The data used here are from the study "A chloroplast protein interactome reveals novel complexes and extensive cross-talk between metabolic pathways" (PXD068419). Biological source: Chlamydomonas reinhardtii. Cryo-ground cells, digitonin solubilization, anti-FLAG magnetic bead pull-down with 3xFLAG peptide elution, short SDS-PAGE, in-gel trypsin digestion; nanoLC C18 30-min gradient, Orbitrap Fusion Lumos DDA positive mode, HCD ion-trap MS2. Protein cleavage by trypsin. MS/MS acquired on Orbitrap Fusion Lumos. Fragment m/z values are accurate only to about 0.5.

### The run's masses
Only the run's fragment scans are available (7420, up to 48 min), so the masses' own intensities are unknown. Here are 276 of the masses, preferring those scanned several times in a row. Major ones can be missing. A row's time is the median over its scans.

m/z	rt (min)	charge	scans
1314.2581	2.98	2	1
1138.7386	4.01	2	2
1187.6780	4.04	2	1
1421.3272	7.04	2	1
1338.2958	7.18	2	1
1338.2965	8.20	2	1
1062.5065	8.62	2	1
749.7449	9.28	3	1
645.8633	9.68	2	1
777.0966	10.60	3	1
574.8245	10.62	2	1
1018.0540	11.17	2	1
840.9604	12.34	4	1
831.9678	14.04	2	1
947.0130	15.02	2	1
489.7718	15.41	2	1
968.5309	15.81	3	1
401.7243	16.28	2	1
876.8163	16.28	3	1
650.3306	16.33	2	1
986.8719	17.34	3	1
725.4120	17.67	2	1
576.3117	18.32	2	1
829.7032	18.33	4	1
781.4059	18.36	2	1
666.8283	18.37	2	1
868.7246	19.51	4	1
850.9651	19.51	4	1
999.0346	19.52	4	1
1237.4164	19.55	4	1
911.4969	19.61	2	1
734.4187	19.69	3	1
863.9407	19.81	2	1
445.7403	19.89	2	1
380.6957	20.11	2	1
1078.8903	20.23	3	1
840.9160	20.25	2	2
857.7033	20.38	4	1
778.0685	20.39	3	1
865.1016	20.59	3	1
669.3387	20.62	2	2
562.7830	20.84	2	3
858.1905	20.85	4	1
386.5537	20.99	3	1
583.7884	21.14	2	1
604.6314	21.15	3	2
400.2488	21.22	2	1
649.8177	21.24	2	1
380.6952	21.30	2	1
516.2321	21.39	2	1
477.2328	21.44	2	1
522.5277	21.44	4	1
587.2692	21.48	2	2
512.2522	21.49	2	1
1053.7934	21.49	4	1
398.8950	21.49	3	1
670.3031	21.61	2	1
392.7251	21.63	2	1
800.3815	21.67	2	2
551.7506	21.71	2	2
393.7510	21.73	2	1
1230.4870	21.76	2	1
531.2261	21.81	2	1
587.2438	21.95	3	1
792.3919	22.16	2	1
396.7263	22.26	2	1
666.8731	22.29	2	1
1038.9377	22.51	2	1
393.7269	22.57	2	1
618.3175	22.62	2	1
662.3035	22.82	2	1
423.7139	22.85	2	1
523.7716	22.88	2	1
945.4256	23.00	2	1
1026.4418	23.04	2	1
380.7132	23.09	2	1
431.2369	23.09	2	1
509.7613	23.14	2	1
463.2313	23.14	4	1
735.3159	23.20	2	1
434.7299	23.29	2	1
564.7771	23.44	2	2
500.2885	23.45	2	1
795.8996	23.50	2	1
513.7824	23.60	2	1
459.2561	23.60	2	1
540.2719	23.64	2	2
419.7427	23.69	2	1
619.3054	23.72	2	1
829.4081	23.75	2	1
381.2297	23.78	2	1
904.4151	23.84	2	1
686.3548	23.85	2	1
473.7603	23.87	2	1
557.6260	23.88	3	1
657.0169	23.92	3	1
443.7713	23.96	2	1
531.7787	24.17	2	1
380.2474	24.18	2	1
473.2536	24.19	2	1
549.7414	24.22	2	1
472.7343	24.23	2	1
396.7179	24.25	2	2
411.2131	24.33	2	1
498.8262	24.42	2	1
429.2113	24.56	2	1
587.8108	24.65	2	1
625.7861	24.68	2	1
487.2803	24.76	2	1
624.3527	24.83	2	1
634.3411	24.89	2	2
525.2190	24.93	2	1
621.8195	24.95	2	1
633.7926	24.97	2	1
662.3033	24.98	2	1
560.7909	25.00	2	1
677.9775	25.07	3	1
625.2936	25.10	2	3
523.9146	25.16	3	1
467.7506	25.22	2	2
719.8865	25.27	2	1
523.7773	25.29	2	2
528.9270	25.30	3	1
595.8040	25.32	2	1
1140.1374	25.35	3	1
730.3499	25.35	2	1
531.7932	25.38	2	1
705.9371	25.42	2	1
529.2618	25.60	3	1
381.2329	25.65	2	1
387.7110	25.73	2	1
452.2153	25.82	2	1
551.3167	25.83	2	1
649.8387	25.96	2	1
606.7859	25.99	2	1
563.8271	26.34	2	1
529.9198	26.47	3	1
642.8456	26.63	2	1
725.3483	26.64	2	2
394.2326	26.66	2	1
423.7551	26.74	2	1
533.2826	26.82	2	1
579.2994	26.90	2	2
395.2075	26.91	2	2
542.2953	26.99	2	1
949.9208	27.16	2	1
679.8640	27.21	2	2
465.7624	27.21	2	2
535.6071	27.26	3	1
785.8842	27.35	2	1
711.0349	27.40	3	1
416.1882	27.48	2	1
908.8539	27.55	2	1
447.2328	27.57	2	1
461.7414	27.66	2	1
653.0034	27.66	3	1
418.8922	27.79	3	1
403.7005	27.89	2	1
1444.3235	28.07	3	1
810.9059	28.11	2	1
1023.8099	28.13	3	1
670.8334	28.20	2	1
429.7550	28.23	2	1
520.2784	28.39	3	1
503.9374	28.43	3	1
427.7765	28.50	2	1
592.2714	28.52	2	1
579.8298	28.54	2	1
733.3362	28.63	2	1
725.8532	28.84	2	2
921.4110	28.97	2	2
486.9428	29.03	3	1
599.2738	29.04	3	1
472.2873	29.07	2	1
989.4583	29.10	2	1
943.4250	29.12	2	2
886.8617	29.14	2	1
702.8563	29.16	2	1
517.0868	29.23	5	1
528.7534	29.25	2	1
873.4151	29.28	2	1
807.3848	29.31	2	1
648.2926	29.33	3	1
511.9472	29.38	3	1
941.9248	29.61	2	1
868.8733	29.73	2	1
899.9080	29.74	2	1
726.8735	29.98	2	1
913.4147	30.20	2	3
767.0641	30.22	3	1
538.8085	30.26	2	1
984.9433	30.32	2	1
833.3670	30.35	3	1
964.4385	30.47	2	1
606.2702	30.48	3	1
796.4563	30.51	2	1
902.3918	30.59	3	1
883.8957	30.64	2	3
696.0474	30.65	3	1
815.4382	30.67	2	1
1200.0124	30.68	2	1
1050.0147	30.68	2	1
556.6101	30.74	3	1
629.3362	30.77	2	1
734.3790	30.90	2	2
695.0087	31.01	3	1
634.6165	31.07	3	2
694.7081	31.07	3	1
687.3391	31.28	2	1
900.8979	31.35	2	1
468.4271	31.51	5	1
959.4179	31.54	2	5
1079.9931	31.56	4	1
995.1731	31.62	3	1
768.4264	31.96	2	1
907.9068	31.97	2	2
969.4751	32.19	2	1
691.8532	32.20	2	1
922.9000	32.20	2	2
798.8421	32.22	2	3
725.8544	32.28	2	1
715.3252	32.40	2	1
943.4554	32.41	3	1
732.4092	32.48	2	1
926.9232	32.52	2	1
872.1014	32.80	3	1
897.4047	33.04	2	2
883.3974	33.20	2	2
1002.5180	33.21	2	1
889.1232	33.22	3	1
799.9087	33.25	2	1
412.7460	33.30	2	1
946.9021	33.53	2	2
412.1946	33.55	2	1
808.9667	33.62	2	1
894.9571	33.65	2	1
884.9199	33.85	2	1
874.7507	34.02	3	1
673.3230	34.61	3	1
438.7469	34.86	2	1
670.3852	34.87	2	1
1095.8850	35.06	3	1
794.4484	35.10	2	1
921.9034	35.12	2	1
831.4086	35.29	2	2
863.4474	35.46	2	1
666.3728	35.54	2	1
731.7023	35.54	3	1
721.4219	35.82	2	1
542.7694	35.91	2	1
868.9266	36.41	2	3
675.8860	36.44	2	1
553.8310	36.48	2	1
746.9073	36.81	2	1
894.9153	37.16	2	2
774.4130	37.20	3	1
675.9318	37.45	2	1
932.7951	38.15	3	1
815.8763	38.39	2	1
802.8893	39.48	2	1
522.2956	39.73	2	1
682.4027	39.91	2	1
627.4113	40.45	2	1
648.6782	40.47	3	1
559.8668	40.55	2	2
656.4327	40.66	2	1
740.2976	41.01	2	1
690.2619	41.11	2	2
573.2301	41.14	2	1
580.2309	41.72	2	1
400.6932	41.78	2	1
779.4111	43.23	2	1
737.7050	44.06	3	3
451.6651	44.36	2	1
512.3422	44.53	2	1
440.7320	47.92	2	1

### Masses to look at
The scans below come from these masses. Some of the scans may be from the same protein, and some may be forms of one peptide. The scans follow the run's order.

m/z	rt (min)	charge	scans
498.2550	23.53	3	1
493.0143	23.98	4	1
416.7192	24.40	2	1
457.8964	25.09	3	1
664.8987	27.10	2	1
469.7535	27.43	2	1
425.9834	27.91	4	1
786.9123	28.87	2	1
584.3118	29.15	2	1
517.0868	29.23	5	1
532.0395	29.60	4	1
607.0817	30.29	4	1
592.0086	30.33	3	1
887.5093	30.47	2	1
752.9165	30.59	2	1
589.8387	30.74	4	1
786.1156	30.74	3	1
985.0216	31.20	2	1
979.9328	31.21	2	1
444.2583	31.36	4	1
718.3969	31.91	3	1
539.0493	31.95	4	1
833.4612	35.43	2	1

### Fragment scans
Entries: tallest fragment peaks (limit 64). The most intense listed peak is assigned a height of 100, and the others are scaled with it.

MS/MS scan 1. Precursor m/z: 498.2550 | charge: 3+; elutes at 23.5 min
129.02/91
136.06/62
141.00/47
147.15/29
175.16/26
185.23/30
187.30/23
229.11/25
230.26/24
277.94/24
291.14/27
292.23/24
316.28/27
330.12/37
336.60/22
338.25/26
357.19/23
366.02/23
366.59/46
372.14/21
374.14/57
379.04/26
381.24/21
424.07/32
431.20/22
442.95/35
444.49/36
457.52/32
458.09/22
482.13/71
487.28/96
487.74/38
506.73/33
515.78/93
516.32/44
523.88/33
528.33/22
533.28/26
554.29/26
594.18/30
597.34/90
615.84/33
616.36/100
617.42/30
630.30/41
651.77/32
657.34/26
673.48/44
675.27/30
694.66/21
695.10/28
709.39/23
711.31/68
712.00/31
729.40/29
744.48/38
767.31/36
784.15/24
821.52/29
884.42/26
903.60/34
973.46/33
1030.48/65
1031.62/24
Sequence: AGGNYGAGTKEIQAR
Chance of being right: 99%
Fragment ions:
129.02 b2
136.06 immonium Y
175.16 y1
229.11 y2-NH3
357.19 y3-NH3
374.14 y3
487.28 y4
487.74 y9++
515.78 y10++
597.34 y11++
616.36 y5
617.42 y5 isotope
711.31 y14++
744.48 y6
973.46 y9
1030.48 y10
1031.62 y10 isotope

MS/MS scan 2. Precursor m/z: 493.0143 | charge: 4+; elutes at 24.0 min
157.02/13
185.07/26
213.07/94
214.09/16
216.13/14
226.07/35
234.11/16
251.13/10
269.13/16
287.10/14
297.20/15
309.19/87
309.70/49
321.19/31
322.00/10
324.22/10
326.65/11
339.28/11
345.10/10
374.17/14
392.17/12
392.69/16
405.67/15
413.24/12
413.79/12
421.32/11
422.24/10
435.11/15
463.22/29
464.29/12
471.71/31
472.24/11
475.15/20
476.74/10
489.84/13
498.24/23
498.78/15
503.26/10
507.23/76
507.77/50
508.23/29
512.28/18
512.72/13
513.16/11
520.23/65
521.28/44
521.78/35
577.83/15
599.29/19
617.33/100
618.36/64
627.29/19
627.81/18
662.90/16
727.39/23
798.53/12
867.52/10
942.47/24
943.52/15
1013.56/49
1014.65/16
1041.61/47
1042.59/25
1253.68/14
Sequence: AIREKEASGVPDVPGAASSK
Chance of being right: 99%
Fragment ions:
157.02 a2
185.07 b2
216.13 y2-H2O
234.11 y2
309.19 y7++
321.19 y3
324.22 b3-NH3
374.17 y4-H2O
392.17 y4
463.22 y5
464.29 y5 isotope
471.71 b9++
503.26 y6-NH3 or b15+++
512.28 b10-H2O++
520.23 y6
521.78 b10++
599.29 y7-H2O
617.33 y7
627.29 b12++
727.39 b6
798.53 b7
867.52 b8-H2O
942.47 b9
943.52 b9 isotope
1041.61 b10
1042.59 b10 isotope
1253.68 b12

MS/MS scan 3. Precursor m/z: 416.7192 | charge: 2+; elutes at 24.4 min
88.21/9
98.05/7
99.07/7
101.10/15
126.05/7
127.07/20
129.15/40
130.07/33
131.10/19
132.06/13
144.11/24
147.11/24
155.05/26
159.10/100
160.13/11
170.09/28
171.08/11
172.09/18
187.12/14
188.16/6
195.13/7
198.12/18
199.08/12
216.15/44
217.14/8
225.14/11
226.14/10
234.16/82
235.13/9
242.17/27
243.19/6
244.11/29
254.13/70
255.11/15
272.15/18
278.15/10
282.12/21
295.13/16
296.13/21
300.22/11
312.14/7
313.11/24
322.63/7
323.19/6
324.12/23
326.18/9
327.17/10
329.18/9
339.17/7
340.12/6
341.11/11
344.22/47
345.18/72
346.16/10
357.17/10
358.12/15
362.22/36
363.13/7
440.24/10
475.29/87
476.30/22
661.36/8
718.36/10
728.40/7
Sequence: NGWIQSK
Chance of being right: 99%
Fragment ions:
129.15 y1-H2O
144.11 a2
147.11 y1
155.05 b2-NH3
159.10 immonium W
172.09 b2
216.15 y2-H2O
234.16 y2
341.11 b3-NH3
344.22 y3-H2O
345.18 y3-NH3
358.12 b3
362.22 y3
363.13 y3 isotope
475.29 y4
476.30 y4 isotope
661.36 y5
718.36 y6

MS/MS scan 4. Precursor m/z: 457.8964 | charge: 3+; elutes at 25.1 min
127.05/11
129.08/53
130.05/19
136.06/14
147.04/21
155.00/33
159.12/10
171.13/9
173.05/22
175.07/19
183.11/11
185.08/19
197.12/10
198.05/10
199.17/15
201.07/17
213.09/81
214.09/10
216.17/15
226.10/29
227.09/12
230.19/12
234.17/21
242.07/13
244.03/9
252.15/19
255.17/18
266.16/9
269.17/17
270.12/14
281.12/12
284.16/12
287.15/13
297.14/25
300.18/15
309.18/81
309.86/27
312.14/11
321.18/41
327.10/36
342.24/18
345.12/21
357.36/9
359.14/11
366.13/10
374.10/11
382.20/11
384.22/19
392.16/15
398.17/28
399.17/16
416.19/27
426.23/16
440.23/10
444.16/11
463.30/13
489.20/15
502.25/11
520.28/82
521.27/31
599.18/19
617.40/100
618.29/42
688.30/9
Compared with scan 2, the neutral mass is about 597.36 Da lighter. The peaks in common include scan 2's y2, y3, y4, y5, y6, y7 and y7++. Shifted by that mass: that scan's b7 to 201.07 (b2 here), b9 to 345.12 (b4 here), b10 to 444.16 (b5 here).
Sequence: EASGVPDVPGAASSK
Chance of being right: 99%
Fragment ions:
129.08 y1-H2O
147.04 y1
183.11 b2-H2O
201.07 b2
216.17 y2-H2O
234.17 y2
309.18 y7++
321.18 y3
327.10 b4-H2O
345.12 b4
392.16 y4
416.19 y9++ or a5
426.23 b5-H2O
444.16 b5
463.30 y5
502.25 y6-H2O
520.28 y6
521.27 y6 isotope
617.40 y7
618.29 y7 isotope

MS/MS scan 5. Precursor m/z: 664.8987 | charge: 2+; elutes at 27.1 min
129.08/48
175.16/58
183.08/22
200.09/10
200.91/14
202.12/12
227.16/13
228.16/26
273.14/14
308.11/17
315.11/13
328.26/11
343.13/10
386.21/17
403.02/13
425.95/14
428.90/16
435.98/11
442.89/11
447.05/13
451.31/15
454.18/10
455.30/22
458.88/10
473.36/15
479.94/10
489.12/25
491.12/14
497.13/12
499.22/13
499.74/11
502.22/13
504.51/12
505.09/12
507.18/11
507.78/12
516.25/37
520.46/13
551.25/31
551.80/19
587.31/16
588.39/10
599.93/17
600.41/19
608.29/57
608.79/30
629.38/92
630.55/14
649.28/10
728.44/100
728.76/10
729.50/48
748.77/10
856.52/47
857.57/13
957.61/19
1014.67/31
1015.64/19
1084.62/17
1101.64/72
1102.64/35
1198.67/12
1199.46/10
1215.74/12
Sequence: INSGTKVILLDR
Chance of being right: 99%
Fragment ions:
175.16 y1
200.09 a2
228.16 b2
273.14 y2-NH3
315.11 b3
386.21 y3-NH3
428.90 y7++
455.30 b5-H2O
473.36 b5
507.78 y9++
516.25 y4
520.46 b10++
551.25 y10++
608.29 y11++
629.38 y5
630.55 y5 isotope
728.44 y6
856.52 y7
857.57 y7 isotope
957.61 y8
1014.67 y9
1015.64 y9 isotope
1084.62 y10-NH3
1101.64 y10
1102.64 y10 isotope
1198.67 y11-NH3
1215.74 y11

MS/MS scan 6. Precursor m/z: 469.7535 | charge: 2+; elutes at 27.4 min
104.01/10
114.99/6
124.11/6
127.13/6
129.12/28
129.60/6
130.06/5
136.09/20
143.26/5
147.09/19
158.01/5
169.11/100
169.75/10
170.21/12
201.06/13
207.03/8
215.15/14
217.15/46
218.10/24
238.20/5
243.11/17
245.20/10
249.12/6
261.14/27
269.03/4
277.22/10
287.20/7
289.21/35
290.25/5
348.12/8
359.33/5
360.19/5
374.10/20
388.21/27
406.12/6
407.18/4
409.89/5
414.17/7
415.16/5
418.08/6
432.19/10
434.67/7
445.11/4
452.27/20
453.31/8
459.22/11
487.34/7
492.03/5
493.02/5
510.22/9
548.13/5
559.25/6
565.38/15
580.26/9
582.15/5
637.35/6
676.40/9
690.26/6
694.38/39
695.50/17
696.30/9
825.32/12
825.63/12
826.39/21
Sequence: IMELYAAK
Chance of being right: 99%
Fragment ions:
104.01 immonium M
129.12 y1-H2O
136.09 immonium Y
147.09 y1
201.06 y2-NH3
217.15 a2
245.20 b2
289.21 y3
374.10 b3
452.27 y4
453.31 y4 isotope
459.22 a4
487.34 b4
565.38 y5
676.40 y6-H2O
694.38 y6
695.50 y6 isotope
825.32 y7

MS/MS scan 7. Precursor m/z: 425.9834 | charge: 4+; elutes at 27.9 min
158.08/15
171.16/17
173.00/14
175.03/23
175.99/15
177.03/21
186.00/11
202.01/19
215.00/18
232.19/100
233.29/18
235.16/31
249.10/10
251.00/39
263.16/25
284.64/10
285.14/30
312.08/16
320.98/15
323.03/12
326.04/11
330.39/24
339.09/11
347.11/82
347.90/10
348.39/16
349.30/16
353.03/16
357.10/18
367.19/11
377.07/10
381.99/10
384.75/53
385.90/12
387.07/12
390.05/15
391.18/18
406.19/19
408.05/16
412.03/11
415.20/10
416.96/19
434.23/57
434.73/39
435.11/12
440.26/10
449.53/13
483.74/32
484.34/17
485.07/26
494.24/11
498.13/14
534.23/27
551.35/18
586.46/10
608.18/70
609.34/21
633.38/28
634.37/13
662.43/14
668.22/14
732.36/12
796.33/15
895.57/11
Sequence: KGYGKVYVVVGGFDGR
Chance of being right: 99%
Fragment ions:
158.08 a2 or y1-NH3
175.03 y1 or b3++
186.00 b2
232.19 y2
347.11 y3
406.19 b4
494.24 y4
534.23 b5
551.35 y5
608.18 y6
609.34 y6 isotope
633.38 b6
634.37 b6 isotope
796.33 b7

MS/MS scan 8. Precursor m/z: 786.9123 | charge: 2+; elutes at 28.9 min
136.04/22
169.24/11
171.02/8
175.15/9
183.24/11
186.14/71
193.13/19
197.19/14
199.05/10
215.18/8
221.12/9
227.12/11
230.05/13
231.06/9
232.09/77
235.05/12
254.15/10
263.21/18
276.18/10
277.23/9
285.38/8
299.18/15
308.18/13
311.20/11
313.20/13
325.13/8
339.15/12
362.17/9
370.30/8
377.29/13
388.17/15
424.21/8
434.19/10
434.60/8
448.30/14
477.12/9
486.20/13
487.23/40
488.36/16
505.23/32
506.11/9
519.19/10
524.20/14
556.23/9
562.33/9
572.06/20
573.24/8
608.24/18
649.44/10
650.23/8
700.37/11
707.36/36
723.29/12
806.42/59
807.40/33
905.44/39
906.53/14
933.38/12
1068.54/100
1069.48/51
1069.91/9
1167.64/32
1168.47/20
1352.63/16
Against scan 7, the neutral mass is about 128.09 Da lighter. Recurring here: scan 7's y2 and y6. Moved by the same mass: that scan's b6 to 505.23 (b5 here).
Sequence: GYGKVYVVVGGFDGR
Chance of being right: 99%
Fragment ions:
136.04 immonium Y
175.15 y1
193.13 a2
215.18 y2-NH3
221.12 b2
232.09 y2
388.17 b4-H2O
477.12 y4-NH3
487.23 b5-H2O
488.36 b5-H2O isotope
505.23 b5
506.11 b5 isotope
608.24 y6
707.36 y7
806.42 y8
807.40 y8 isotope
905.44 y9
906.53 y9 isotope
1068.54 y10
1069.48 y10 isotope
1167.64 y11
1168.47 y11 isotope
1352.63 y13

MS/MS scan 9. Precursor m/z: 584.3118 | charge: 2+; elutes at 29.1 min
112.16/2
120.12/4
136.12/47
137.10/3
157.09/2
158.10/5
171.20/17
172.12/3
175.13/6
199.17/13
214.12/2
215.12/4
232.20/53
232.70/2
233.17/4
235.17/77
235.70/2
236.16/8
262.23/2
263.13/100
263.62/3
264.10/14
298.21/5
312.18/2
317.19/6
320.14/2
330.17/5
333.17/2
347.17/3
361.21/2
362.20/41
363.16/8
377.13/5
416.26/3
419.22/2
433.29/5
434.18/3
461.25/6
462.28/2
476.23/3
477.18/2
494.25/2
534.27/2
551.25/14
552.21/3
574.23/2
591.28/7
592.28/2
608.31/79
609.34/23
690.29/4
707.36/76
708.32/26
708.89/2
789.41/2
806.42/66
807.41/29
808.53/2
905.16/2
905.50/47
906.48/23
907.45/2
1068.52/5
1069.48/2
Against scan 8, the neutral mass is about 405.20 Da lighter. Recurring here: that scan's y1, y2, y6, y7, y8, y9 and y10.
Sequence: VYVVVGGFDGR
Chance of being right: 99%
Fragment ions:
120.12 immonium F
136.12 immonium Y
157.09 y1-H2O
158.10 y1-NH3
175.13 y1
214.12 y2-H2O
215.12 y2-NH3
232.20 y2
235.17 a2
263.13 b2
330.17 y3-NH3
347.17 y3
362.20 b3
363.16 b3 isotope
433.29 a4
461.25 b4
462.28 b4 isotope
476.23 y4-H2O
494.25 y4
551.25 y5
552.21 y5 isotope
591.28 y6-NH3
592.28 y6-NH3 isotope
608.31 y6
609.34 y6 isotope
690.29 y7-NH3
707.36 y7
708.32 y7 isotope
789.41 y8-NH3
806.42 y8
807.41 y8 isotope
905.50 y9
906.48 y9 isotope
1068.52 y10
1069.48 y10 isotope

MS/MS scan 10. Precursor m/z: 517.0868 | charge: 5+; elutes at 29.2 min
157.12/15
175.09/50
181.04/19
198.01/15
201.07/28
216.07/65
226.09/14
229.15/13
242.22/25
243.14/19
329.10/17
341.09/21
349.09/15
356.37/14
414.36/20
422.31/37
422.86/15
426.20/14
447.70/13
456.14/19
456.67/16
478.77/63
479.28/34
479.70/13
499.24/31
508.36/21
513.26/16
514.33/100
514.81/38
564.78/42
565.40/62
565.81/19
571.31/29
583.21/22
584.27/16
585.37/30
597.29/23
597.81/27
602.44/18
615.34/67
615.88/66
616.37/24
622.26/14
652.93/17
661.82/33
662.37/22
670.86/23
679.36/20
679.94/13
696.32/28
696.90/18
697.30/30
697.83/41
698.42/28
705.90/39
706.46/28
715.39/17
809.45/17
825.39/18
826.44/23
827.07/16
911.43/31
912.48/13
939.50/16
Sequence: SQLKNPQDIEAQTTALQIASLRR
Chance of being right: 99%
Fragment ions:
157.12 y1-H2O
175.09 y1
198.01 b2-H2O
216.07 b2
229.15 b4++
329.10 b3
422.31 y7++
426.20 y3-H2O
478.77 y8++
513.26 y4-H2O or b9++
564.78 y10++
571.31 b5
602.44 y5
615.34 y11++
679.36 y12++
715.39 y6
911.43 b8
912.48 b8 isotope

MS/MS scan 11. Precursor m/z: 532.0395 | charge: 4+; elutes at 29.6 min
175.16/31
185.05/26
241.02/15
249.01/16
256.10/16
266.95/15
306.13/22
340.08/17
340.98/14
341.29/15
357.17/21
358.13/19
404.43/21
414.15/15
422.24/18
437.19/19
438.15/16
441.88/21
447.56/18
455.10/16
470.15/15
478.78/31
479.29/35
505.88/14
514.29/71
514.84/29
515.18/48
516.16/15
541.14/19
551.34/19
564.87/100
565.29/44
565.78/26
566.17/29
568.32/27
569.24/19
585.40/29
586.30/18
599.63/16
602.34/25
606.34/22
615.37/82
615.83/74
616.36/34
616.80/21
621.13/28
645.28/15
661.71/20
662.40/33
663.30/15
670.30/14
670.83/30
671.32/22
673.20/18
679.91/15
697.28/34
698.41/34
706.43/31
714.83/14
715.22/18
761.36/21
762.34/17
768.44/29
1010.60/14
Against scan 10, this peptide measures about 456.27 Da lighter. Recurring here: scan 10's y1, y5, y8++, y10++ and y11++. Shifted by that mass: that scan's b8 to 455.10 (b4 here).
Sequence: NPQDIEAQTTALQIASLRR
Chance of being right: 99%
Fragment ions:
175.16 y1
340.08 b3
437.19 b4-H2O
455.10 b4
478.78 y8++
514.29 y9++
551.34 b5-NH3
564.87 y10++
568.32 b5
585.40 b11++ or y5-NH3
602.34 y5
615.37 y11++
697.28 b6
715.22 y13++
768.44 b7

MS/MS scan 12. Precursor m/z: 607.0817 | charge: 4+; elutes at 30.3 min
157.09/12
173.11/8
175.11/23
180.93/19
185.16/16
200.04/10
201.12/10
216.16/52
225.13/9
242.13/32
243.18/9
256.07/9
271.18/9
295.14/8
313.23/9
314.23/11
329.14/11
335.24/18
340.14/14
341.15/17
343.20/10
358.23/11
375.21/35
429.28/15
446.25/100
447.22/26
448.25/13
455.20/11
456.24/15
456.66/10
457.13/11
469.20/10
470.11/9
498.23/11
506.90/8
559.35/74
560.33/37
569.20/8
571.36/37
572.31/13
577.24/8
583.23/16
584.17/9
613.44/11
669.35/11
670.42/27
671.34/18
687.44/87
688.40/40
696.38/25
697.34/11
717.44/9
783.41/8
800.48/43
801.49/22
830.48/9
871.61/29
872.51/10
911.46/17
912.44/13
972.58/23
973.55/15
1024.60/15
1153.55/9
Compared with scan 10, the neutral mass is about 156.10 Da lighter. Recurring here: scan 10's b2, b3, b5, b8 and y1. Moved by the same mass: scan 10's y5 to 446.25 (y4 here), y6 to 559.35 (y5 here).
Sequence: SQLKNPQDIEAQTTALQIASLR
Chance of being right: 99%
Fragment ions:
157.09 y1-H2O
175.11 y1
216.16 b2
271.18 y2-NH3
329.14 b3
358.23 y3-NH3
375.21 y3
429.28 y4-NH3 or a4
446.25 y4
447.22 y4 isotope
456.24 b8++
559.35 y5
571.36 b5
572.31 b5 isotope
577.24 b10++
669.35 y6-H2O
670.42 y6-NH3
687.44 y6
688.40 y6 isotope
800.48 y7
801.49 y7 isotope
871.61 y8
872.51 y8 isotope
911.46 b8
912.44 b8 isotope
972.58 y9
973.55 y9 isotope
1024.60 b9
1153.55 b10

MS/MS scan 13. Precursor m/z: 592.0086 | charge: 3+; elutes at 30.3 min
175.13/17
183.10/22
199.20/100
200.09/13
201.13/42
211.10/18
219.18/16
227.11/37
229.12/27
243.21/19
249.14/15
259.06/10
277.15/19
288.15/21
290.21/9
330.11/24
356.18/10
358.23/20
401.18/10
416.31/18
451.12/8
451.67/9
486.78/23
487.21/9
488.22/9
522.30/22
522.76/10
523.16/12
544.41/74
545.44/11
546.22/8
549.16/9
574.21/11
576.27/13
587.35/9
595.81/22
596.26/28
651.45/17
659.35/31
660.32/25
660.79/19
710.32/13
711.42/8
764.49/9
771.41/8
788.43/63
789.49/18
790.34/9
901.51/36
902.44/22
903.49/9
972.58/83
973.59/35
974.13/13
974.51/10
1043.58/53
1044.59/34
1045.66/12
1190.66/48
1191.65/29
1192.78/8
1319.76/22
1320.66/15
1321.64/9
Sequence: LLEVEFAALEDKKLR
Chance of being right: 99%
Fragment ions:
175.13 y1
199.20 a2
227.11 b2
288.15 y2
356.18 b3
416.31 y3
451.67 y7++
486.78 y8++
522.30 y9++
544.41 y4
545.44 y4 isotope
596.26 y10++
651.45 y11-H2O++
659.35 y5
660.79 y11++
710.32 y12++
771.41 y6-NH3
788.43 y6
789.49 y6 isotope
901.51 y7
902.44 y7 isotope
972.58 y8
973.59 y8 isotope
1043.58 y9
1044.59 y9 isotope
1190.66 y10
1191.65 y10 isotope
1319.76 y11
1320.66 y11 isotope

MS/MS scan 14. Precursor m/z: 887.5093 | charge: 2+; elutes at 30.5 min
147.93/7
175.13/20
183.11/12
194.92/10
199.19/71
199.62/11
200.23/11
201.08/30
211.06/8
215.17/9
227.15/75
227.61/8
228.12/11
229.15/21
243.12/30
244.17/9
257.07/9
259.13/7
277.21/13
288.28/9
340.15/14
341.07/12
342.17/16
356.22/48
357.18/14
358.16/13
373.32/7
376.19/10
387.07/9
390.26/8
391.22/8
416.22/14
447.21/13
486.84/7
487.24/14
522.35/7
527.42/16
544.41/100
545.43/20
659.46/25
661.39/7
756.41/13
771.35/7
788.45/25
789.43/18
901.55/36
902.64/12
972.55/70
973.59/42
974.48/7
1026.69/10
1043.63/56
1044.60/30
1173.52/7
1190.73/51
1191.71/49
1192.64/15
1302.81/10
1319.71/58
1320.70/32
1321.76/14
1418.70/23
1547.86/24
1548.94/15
Same neutral mass as scan 13, at another charge and at about the same time. Recurring here: that scan's y6, y7, y8, y8++, y9, y9++, y10 and y11.
Sequence: LLEVEFAALEDKKLR
Chance of being right: 99%
Fragment ions:
175.13 y1
199.19 a2
227.15 b2
288.28 y2
356.22 b3
357.18 b3 isotope
416.22 y3
486.84 y8++
522.35 y9++
527.42 y4-NH3
544.41 y4
545.43 y4 isotope
659.46 y5
771.35 y6-NH3
788.45 y6
901.55 y7
902.64 y7 isotope
972.55 y8
973.59 y8 isotope
1026.69 y9-NH3
1043.63 y9
1044.60 y9 isotope
1173.52 y10-NH3
1190.73 y10
1302.81 y11-NH3
1319.71 y11
1320.70 y11 isotope
1418.70 y12
1547.86 y13
1548.94 y13 isotope

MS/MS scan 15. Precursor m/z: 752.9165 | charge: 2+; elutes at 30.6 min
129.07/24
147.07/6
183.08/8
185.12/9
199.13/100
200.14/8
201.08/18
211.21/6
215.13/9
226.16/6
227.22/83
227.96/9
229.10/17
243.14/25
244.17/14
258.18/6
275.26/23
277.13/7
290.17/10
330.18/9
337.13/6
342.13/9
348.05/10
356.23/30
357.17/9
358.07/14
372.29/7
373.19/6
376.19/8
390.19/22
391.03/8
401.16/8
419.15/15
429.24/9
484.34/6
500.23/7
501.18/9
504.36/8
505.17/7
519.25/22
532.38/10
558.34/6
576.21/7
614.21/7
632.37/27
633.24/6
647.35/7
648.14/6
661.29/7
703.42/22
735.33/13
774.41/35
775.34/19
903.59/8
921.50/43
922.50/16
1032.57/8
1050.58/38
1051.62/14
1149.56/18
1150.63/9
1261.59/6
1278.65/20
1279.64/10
Compared with scan 13, the neutral mass is about 269.19 Da lighter. The peaks in common include scan 13's b2 and b3. Shifted by that mass: that scan's y3 to 147.07 (y1 here), y4 to 275.26 (y2 here), y5 to 390.19 (y3 here), y6 to 519.25 (y4 here), y7 to 632.37 (y5 here).
Sequence: LLEVEFAALEDKK
Chance of being right: 99%
Fragment ions:
129.07 y1-H2O
147.07 y1
199.13 a2
227.22 b2
258.18 y2-NH3
275.26 y2
356.23 b3
357.17 b3 isotope
372.29 y3-H2O
390.19 y3
391.03 y3 isotope
501.18 y4-H2O
519.25 y4
632.37 y5
633.24 y5 isotope
703.42 y6
774.41 y7
775.34 y7 isotope
903.59 y8-H2O
921.50 y8
922.50 y8 isotope
1032.57 y9-H2O
1050.58 y9
1051.62 y9 isotope
1149.56 y10
1150.63 y10 isotope
1261.59 y11-NH3
1278.65 y11
1279.64 y11 isotope

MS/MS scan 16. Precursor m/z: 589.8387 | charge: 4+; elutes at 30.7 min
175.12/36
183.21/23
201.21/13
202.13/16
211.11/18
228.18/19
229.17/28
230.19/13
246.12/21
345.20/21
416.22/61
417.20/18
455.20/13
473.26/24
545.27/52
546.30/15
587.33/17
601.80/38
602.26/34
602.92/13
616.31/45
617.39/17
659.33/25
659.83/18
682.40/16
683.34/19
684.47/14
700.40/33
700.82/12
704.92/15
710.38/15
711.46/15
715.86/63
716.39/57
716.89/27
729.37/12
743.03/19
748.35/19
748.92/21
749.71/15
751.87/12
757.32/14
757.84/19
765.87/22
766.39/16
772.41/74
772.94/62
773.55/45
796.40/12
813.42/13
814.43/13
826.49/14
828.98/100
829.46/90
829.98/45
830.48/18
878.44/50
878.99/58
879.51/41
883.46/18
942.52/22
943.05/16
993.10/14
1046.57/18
Compared with scan 5, this peptide measures about 1027.54 Da heavier. Shared peaks include scan 5's b2, b5 and y1. Shifted by that mass, divided by the ion's charge: scan 5's y7++ to 942.52 (y17++ here).
Sequence: INSGTKVILLDRYGPLAEAVAR
Chance of being right: 99%
Fragment ions:
175.12 y1
211.11 b2-NH3
228.18 b2
229.17 y2-NH3
246.12 y2
345.20 y3
416.22 y4
417.20 y4 isotope
455.20 b5-H2O
473.26 b5
545.27 y5
546.30 y5 isotope
601.80 y11++
616.31 y6
617.39 y6 isotope
659.33 y12++
682.40 b7-H2O
683.34 b7-NH3
700.40 b7
711.46 y7-H2O
715.86 y13++
729.37 y7
765.87 b14++
772.41 y14++
813.42 b8
826.49 y8
828.98 y15++
878.99 y16++
883.46 y9
942.52 y17++
993.10 y18++
1046.57 y10

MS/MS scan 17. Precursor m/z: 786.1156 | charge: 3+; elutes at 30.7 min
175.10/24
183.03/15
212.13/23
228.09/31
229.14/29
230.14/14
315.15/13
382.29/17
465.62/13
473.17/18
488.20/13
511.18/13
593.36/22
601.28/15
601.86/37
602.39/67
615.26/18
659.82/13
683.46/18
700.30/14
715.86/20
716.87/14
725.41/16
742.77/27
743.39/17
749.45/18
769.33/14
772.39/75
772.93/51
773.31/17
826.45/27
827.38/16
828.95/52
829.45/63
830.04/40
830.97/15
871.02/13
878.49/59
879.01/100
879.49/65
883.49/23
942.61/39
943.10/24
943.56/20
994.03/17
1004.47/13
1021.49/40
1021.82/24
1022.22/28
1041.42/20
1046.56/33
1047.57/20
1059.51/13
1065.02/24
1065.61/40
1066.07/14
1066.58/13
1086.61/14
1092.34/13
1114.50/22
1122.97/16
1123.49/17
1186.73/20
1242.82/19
The same neutral mass as scan 16, at another charge and at about the same time. The peaks in common include that scan's y10, y11++, y12++, y13++, y14++, y15++, y16++ and y17++.
Sequence: INSGTKVILLDRYGPLAEAVAR
Chance of being right: 99%
Fragment ions:
175.10 y1
228.09 b2
315.15 b3
473.17 b5
601.28 b6
601.86 y11++
659.82 y12++
700.30 b7
715.86 y13++
772.39 y14++
826.45 y8
827.38 y8 isotope
829.45 y15++
871.02 b16++
879.01 y16++
883.49 y9
942.61 y17++
1021.49 y19++
1046.56 y10
1047.57 y10 isotope
1065.61 y20++

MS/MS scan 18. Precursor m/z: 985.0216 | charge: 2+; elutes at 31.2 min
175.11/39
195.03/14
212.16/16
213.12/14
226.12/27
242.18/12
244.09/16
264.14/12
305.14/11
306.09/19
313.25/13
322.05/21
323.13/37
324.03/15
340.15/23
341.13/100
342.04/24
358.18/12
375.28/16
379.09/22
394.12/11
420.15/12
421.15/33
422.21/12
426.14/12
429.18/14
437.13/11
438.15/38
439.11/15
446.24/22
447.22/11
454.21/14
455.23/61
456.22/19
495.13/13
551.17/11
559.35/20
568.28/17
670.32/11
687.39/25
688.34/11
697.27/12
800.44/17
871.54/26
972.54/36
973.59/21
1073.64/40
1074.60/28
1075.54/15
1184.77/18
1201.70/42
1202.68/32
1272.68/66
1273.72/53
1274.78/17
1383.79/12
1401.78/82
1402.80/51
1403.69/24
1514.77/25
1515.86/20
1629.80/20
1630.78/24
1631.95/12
Relative to scan 11, the neutral mass is about 156.10 Da lighter. The peaks in common include that scan's b3, b4, b5, b6 and y1. Shifted by that mass: scan 11's y5 to 446.24 (y4 here).
Sequence: NPQDIEAQTTALQIASLR
Chance of being right: 99%
Fragment ions:
175.11 y1
195.03 b2-NH3
212.16 b2
322.05 b3-H2O
323.13 b3-NH3
340.15 b3
358.18 y3-NH3
375.28 y3
429.18 y4-NH3
437.13 b4-H2O
438.15 b4-NH3
439.11 b4-NH3 isotope
446.24 y4
455.23 b4
456.22 b4 isotope
551.17 b5-NH3
559.35 y5
568.28 b5
670.32 y6-NH3
687.39 y6
688.34 y6 isotope
697.27 b6
800.44 y7
871.54 y8
972.54 y9
973.59 y9 isotope
1073.64 y10
1074.60 y10 isotope
1201.70 y11
1202.68 y11 isotope
1272.68 y12
1273.72 y12 isotope
1383.79 y13-H2O
1401.78 y13
1402.80 y13 isotope
1514.77 y14
1515.86 y14 isotope
1629.80 y15
1630.78 y15 isotope

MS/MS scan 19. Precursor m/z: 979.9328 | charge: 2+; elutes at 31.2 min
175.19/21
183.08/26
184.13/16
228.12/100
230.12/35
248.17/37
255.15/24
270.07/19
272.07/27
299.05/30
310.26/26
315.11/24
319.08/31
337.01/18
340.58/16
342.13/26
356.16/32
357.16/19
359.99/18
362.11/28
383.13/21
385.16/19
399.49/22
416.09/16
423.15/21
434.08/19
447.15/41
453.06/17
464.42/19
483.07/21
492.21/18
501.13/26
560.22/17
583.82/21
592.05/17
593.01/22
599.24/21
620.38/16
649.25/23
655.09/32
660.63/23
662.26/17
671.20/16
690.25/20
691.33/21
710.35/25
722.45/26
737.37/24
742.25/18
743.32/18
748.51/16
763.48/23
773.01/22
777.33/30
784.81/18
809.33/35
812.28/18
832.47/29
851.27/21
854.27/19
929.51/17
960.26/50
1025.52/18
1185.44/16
Sequence: no reliable match

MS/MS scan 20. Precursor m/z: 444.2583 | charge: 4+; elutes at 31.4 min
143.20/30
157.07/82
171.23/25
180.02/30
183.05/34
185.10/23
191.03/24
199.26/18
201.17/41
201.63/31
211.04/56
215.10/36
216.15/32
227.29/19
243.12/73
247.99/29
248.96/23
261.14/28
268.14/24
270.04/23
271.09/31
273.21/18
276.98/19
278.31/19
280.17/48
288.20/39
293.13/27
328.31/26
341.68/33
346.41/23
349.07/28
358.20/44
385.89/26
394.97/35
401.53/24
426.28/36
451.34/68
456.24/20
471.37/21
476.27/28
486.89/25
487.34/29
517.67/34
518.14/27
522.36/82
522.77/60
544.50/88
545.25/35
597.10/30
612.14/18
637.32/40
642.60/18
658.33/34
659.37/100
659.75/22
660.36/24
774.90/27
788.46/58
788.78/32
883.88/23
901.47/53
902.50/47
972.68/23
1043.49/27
The same neutral mass as scan 14, in a different charge state. Shared peaks include that scan's y4, y5, y6, y7, y8, y8++, y9 and y9++.
Sequence: LLEVEFAALEDKKLR
Chance of being right: 99%
Fragment ions:
157.07 y1-H2O
199.26 a2
227.29 b2
288.20 y2
328.31 a3
394.97 y6++
451.34 y7++
486.89 y8++
522.36 y9++
544.50 y4
659.37 y5
774.90 y13++
788.46 y6
901.47 y7
972.68 y8
1043.49 y9

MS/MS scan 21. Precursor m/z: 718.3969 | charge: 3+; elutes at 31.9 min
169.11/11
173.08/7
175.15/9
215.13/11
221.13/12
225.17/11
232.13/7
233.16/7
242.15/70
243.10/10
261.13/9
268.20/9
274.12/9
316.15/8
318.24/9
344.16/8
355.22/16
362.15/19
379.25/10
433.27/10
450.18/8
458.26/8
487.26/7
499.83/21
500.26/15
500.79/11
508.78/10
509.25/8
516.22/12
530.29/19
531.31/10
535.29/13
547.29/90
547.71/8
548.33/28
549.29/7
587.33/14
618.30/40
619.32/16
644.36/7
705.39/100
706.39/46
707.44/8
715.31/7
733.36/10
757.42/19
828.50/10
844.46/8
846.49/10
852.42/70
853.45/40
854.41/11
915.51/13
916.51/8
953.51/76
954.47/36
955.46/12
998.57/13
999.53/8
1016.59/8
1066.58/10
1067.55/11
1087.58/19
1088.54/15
Sequence: LQIKPYTATALTFSAPAFGR
Chance of being right: 99%
Fragment ions:
175.15 y1
215.13 y2-NH3
232.13 y2
242.15 b2
274.12 y5++
355.22 b3
362.15 y3-NH3
379.25 y3
450.18 y4
458.26 b8++
508.78 b9++
530.29 y5-NH3
535.29 b10-H2O++
547.29 y5
618.30 y6
619.32 y6 isotope
705.39 y7
706.39 y7 isotope
844.46 b7
852.42 y8
853.45 y8 isotope
915.51 b8
916.51 b8 isotope
953.51 y9
954.47 y9 isotope
998.57 b9-H2O
1016.59 b9
1066.58 y10
1087.58 b10
1088.54 b10 isotope

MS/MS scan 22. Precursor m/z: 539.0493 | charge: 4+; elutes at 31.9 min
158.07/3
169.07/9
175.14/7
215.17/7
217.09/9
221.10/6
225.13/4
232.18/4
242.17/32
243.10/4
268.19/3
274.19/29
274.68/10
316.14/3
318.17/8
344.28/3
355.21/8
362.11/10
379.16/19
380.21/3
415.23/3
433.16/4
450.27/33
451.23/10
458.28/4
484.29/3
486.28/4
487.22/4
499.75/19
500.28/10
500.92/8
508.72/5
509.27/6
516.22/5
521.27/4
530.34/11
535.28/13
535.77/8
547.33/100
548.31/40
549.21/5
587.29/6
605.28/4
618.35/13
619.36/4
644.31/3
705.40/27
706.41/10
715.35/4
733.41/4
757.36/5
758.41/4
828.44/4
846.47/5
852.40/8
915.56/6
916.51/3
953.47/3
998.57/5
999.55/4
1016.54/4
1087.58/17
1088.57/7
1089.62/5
The same neutral mass as scan 21, at another charge and at about the same time. Recurring here: scan 21's y2, y3, y4, y5, y5++, y6, y7 and y9.
Sequence: LQIKPYTATALTFSAPAFGR
Chance of being right: 99%
Fragment ions:
158.07 y1-NH3
175.14 y1
215.17 y2-NH3
225.13 b2-NH3
232.18 y2
242.17 b2
274.19 y5++
355.21 b3
362.11 y3-NH3
379.16 y3
380.21 y3 isotope
450.27 y4
451.23 y4 isotope
458.28 b8++
530.34 y5-NH3
547.33 y5
548.31 y5 isotope
618.35 y6
619.36 y6 isotope
705.40 y7
706.41 y7 isotope
852.40 y8 or b16++
915.56 b8
916.51 b8 isotope
953.47 y9
998.57 b9-H2O
1016.54 b9
1087.58 b10
1088.57 b10 isotope

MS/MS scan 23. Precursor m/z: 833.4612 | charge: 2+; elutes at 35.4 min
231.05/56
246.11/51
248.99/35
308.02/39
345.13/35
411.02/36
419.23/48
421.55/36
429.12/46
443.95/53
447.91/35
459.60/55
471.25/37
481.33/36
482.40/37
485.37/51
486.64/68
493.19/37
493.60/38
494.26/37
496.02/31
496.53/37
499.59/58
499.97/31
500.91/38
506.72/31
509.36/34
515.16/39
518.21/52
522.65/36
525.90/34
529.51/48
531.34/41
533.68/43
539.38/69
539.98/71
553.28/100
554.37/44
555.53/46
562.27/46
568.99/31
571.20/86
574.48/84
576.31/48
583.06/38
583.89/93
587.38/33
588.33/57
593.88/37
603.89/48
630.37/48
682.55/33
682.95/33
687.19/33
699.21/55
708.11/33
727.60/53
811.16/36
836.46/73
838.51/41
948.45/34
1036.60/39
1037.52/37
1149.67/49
Sequence: C[Carbamidomethyl]LATALSLPWPPLAR
Chance of being right: 90%
Fragment ions:
246.11 y2 or a2
345.13 b3
553.28 y5
554.37 y5 isotope
630.37 b6
836.46 y7
1036.60 y9
1149.67 y10

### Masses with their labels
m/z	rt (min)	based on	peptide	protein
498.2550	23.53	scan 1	AGGNYGAGTKEIQAR	PDZ domain-containing protein (A0A2K3E6S5)
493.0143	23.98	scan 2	AIREKEASGVPDVPGAASSK	Rhodanese domain-containing protein (A8JGM1)
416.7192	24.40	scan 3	NGWIQSK	Rhodanese domain-containing protein (A8JGM1)
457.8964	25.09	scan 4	EASGVPDVPGAASSK	Rhodanese domain-containing protein (A8JGM1)
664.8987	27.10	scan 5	INSGTKVILLDR	Rhodanese domain-containing protein (A8JGM1)
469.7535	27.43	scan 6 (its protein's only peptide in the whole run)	IMELYAAK	Transaldolase (A0A2K3E6V1) (rests on one peptide)
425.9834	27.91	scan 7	KGYGKVYVVVGGFDGR	Rhodanese domain-containing protein (A8JGM1)
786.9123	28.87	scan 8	GYGKVYVVVGGFDGR	Rhodanese domain-containing protein (A8JGM1)
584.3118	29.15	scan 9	VYVVVGGFDGR	Rhodanese domain-containing protein (A8JGM1)
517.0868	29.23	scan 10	SQLKNPQDIEAQTTALQIASLRR	Rhodanese domain-containing protein (A8JGM1)
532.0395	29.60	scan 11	NPQDIEAQTTALQIASLRR	Rhodanese domain-containing protein (A8JGM1)
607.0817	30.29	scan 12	SQLKNPQDIEAQTTALQIASLR	Rhodanese domain-containing protein (A8JGM1)
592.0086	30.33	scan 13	LLEVEFAALEDKKLR	Rhodanese domain-containing protein (A8JGM1)
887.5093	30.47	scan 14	LLEVEFAALEDKKLR	Rhodanese domain-containing protein (A8JGM1)
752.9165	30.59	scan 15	LLEVEFAALEDKK	Rhodanese domain-containing protein (A8JGM1)
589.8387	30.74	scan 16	INSGTKVILLDRYGPLAEAVAR	Rhodanese domain-containing protein (A8JGM1)
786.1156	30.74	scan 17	INSGTKVILLDRYGPLAEAVAR	Rhodanese domain-containing protein (A8JGM1)
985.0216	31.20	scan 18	NPQDIEAQTTALQIASLR	Rhodanese domain-containing protein (A8JGM1)
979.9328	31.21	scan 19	unknown	-
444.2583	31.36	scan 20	LLEVEFAALEDKKLR	Rhodanese domain-containing protein (A8JGM1)
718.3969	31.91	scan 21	LQIKPYTATALTFSAPAFGR	Rhodanese domain-containing protein (A8JGM1)
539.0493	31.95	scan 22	LQIKPYTATALTFSAPAFGR	Rhodanese domain-containing protein (A8JGM1)
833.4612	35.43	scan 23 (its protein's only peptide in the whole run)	C[Carbamidomethyl]LATALSLPWPPLAR	Uncharacterized protein (A0A2K3DG75) (rests on one peptide)

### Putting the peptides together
- Scans 2, 3, 4, 5, 7, 8, 9, 10, 11, 12, 13, 14, 15, 16, 17, 18, 20, 21 and 22: 15 peptides of Rhodanese domain-containing protein (CHLRE_12g497300v5, A8JGM1). These scans cover residues 238-317 and 322-364 of its 378 residues.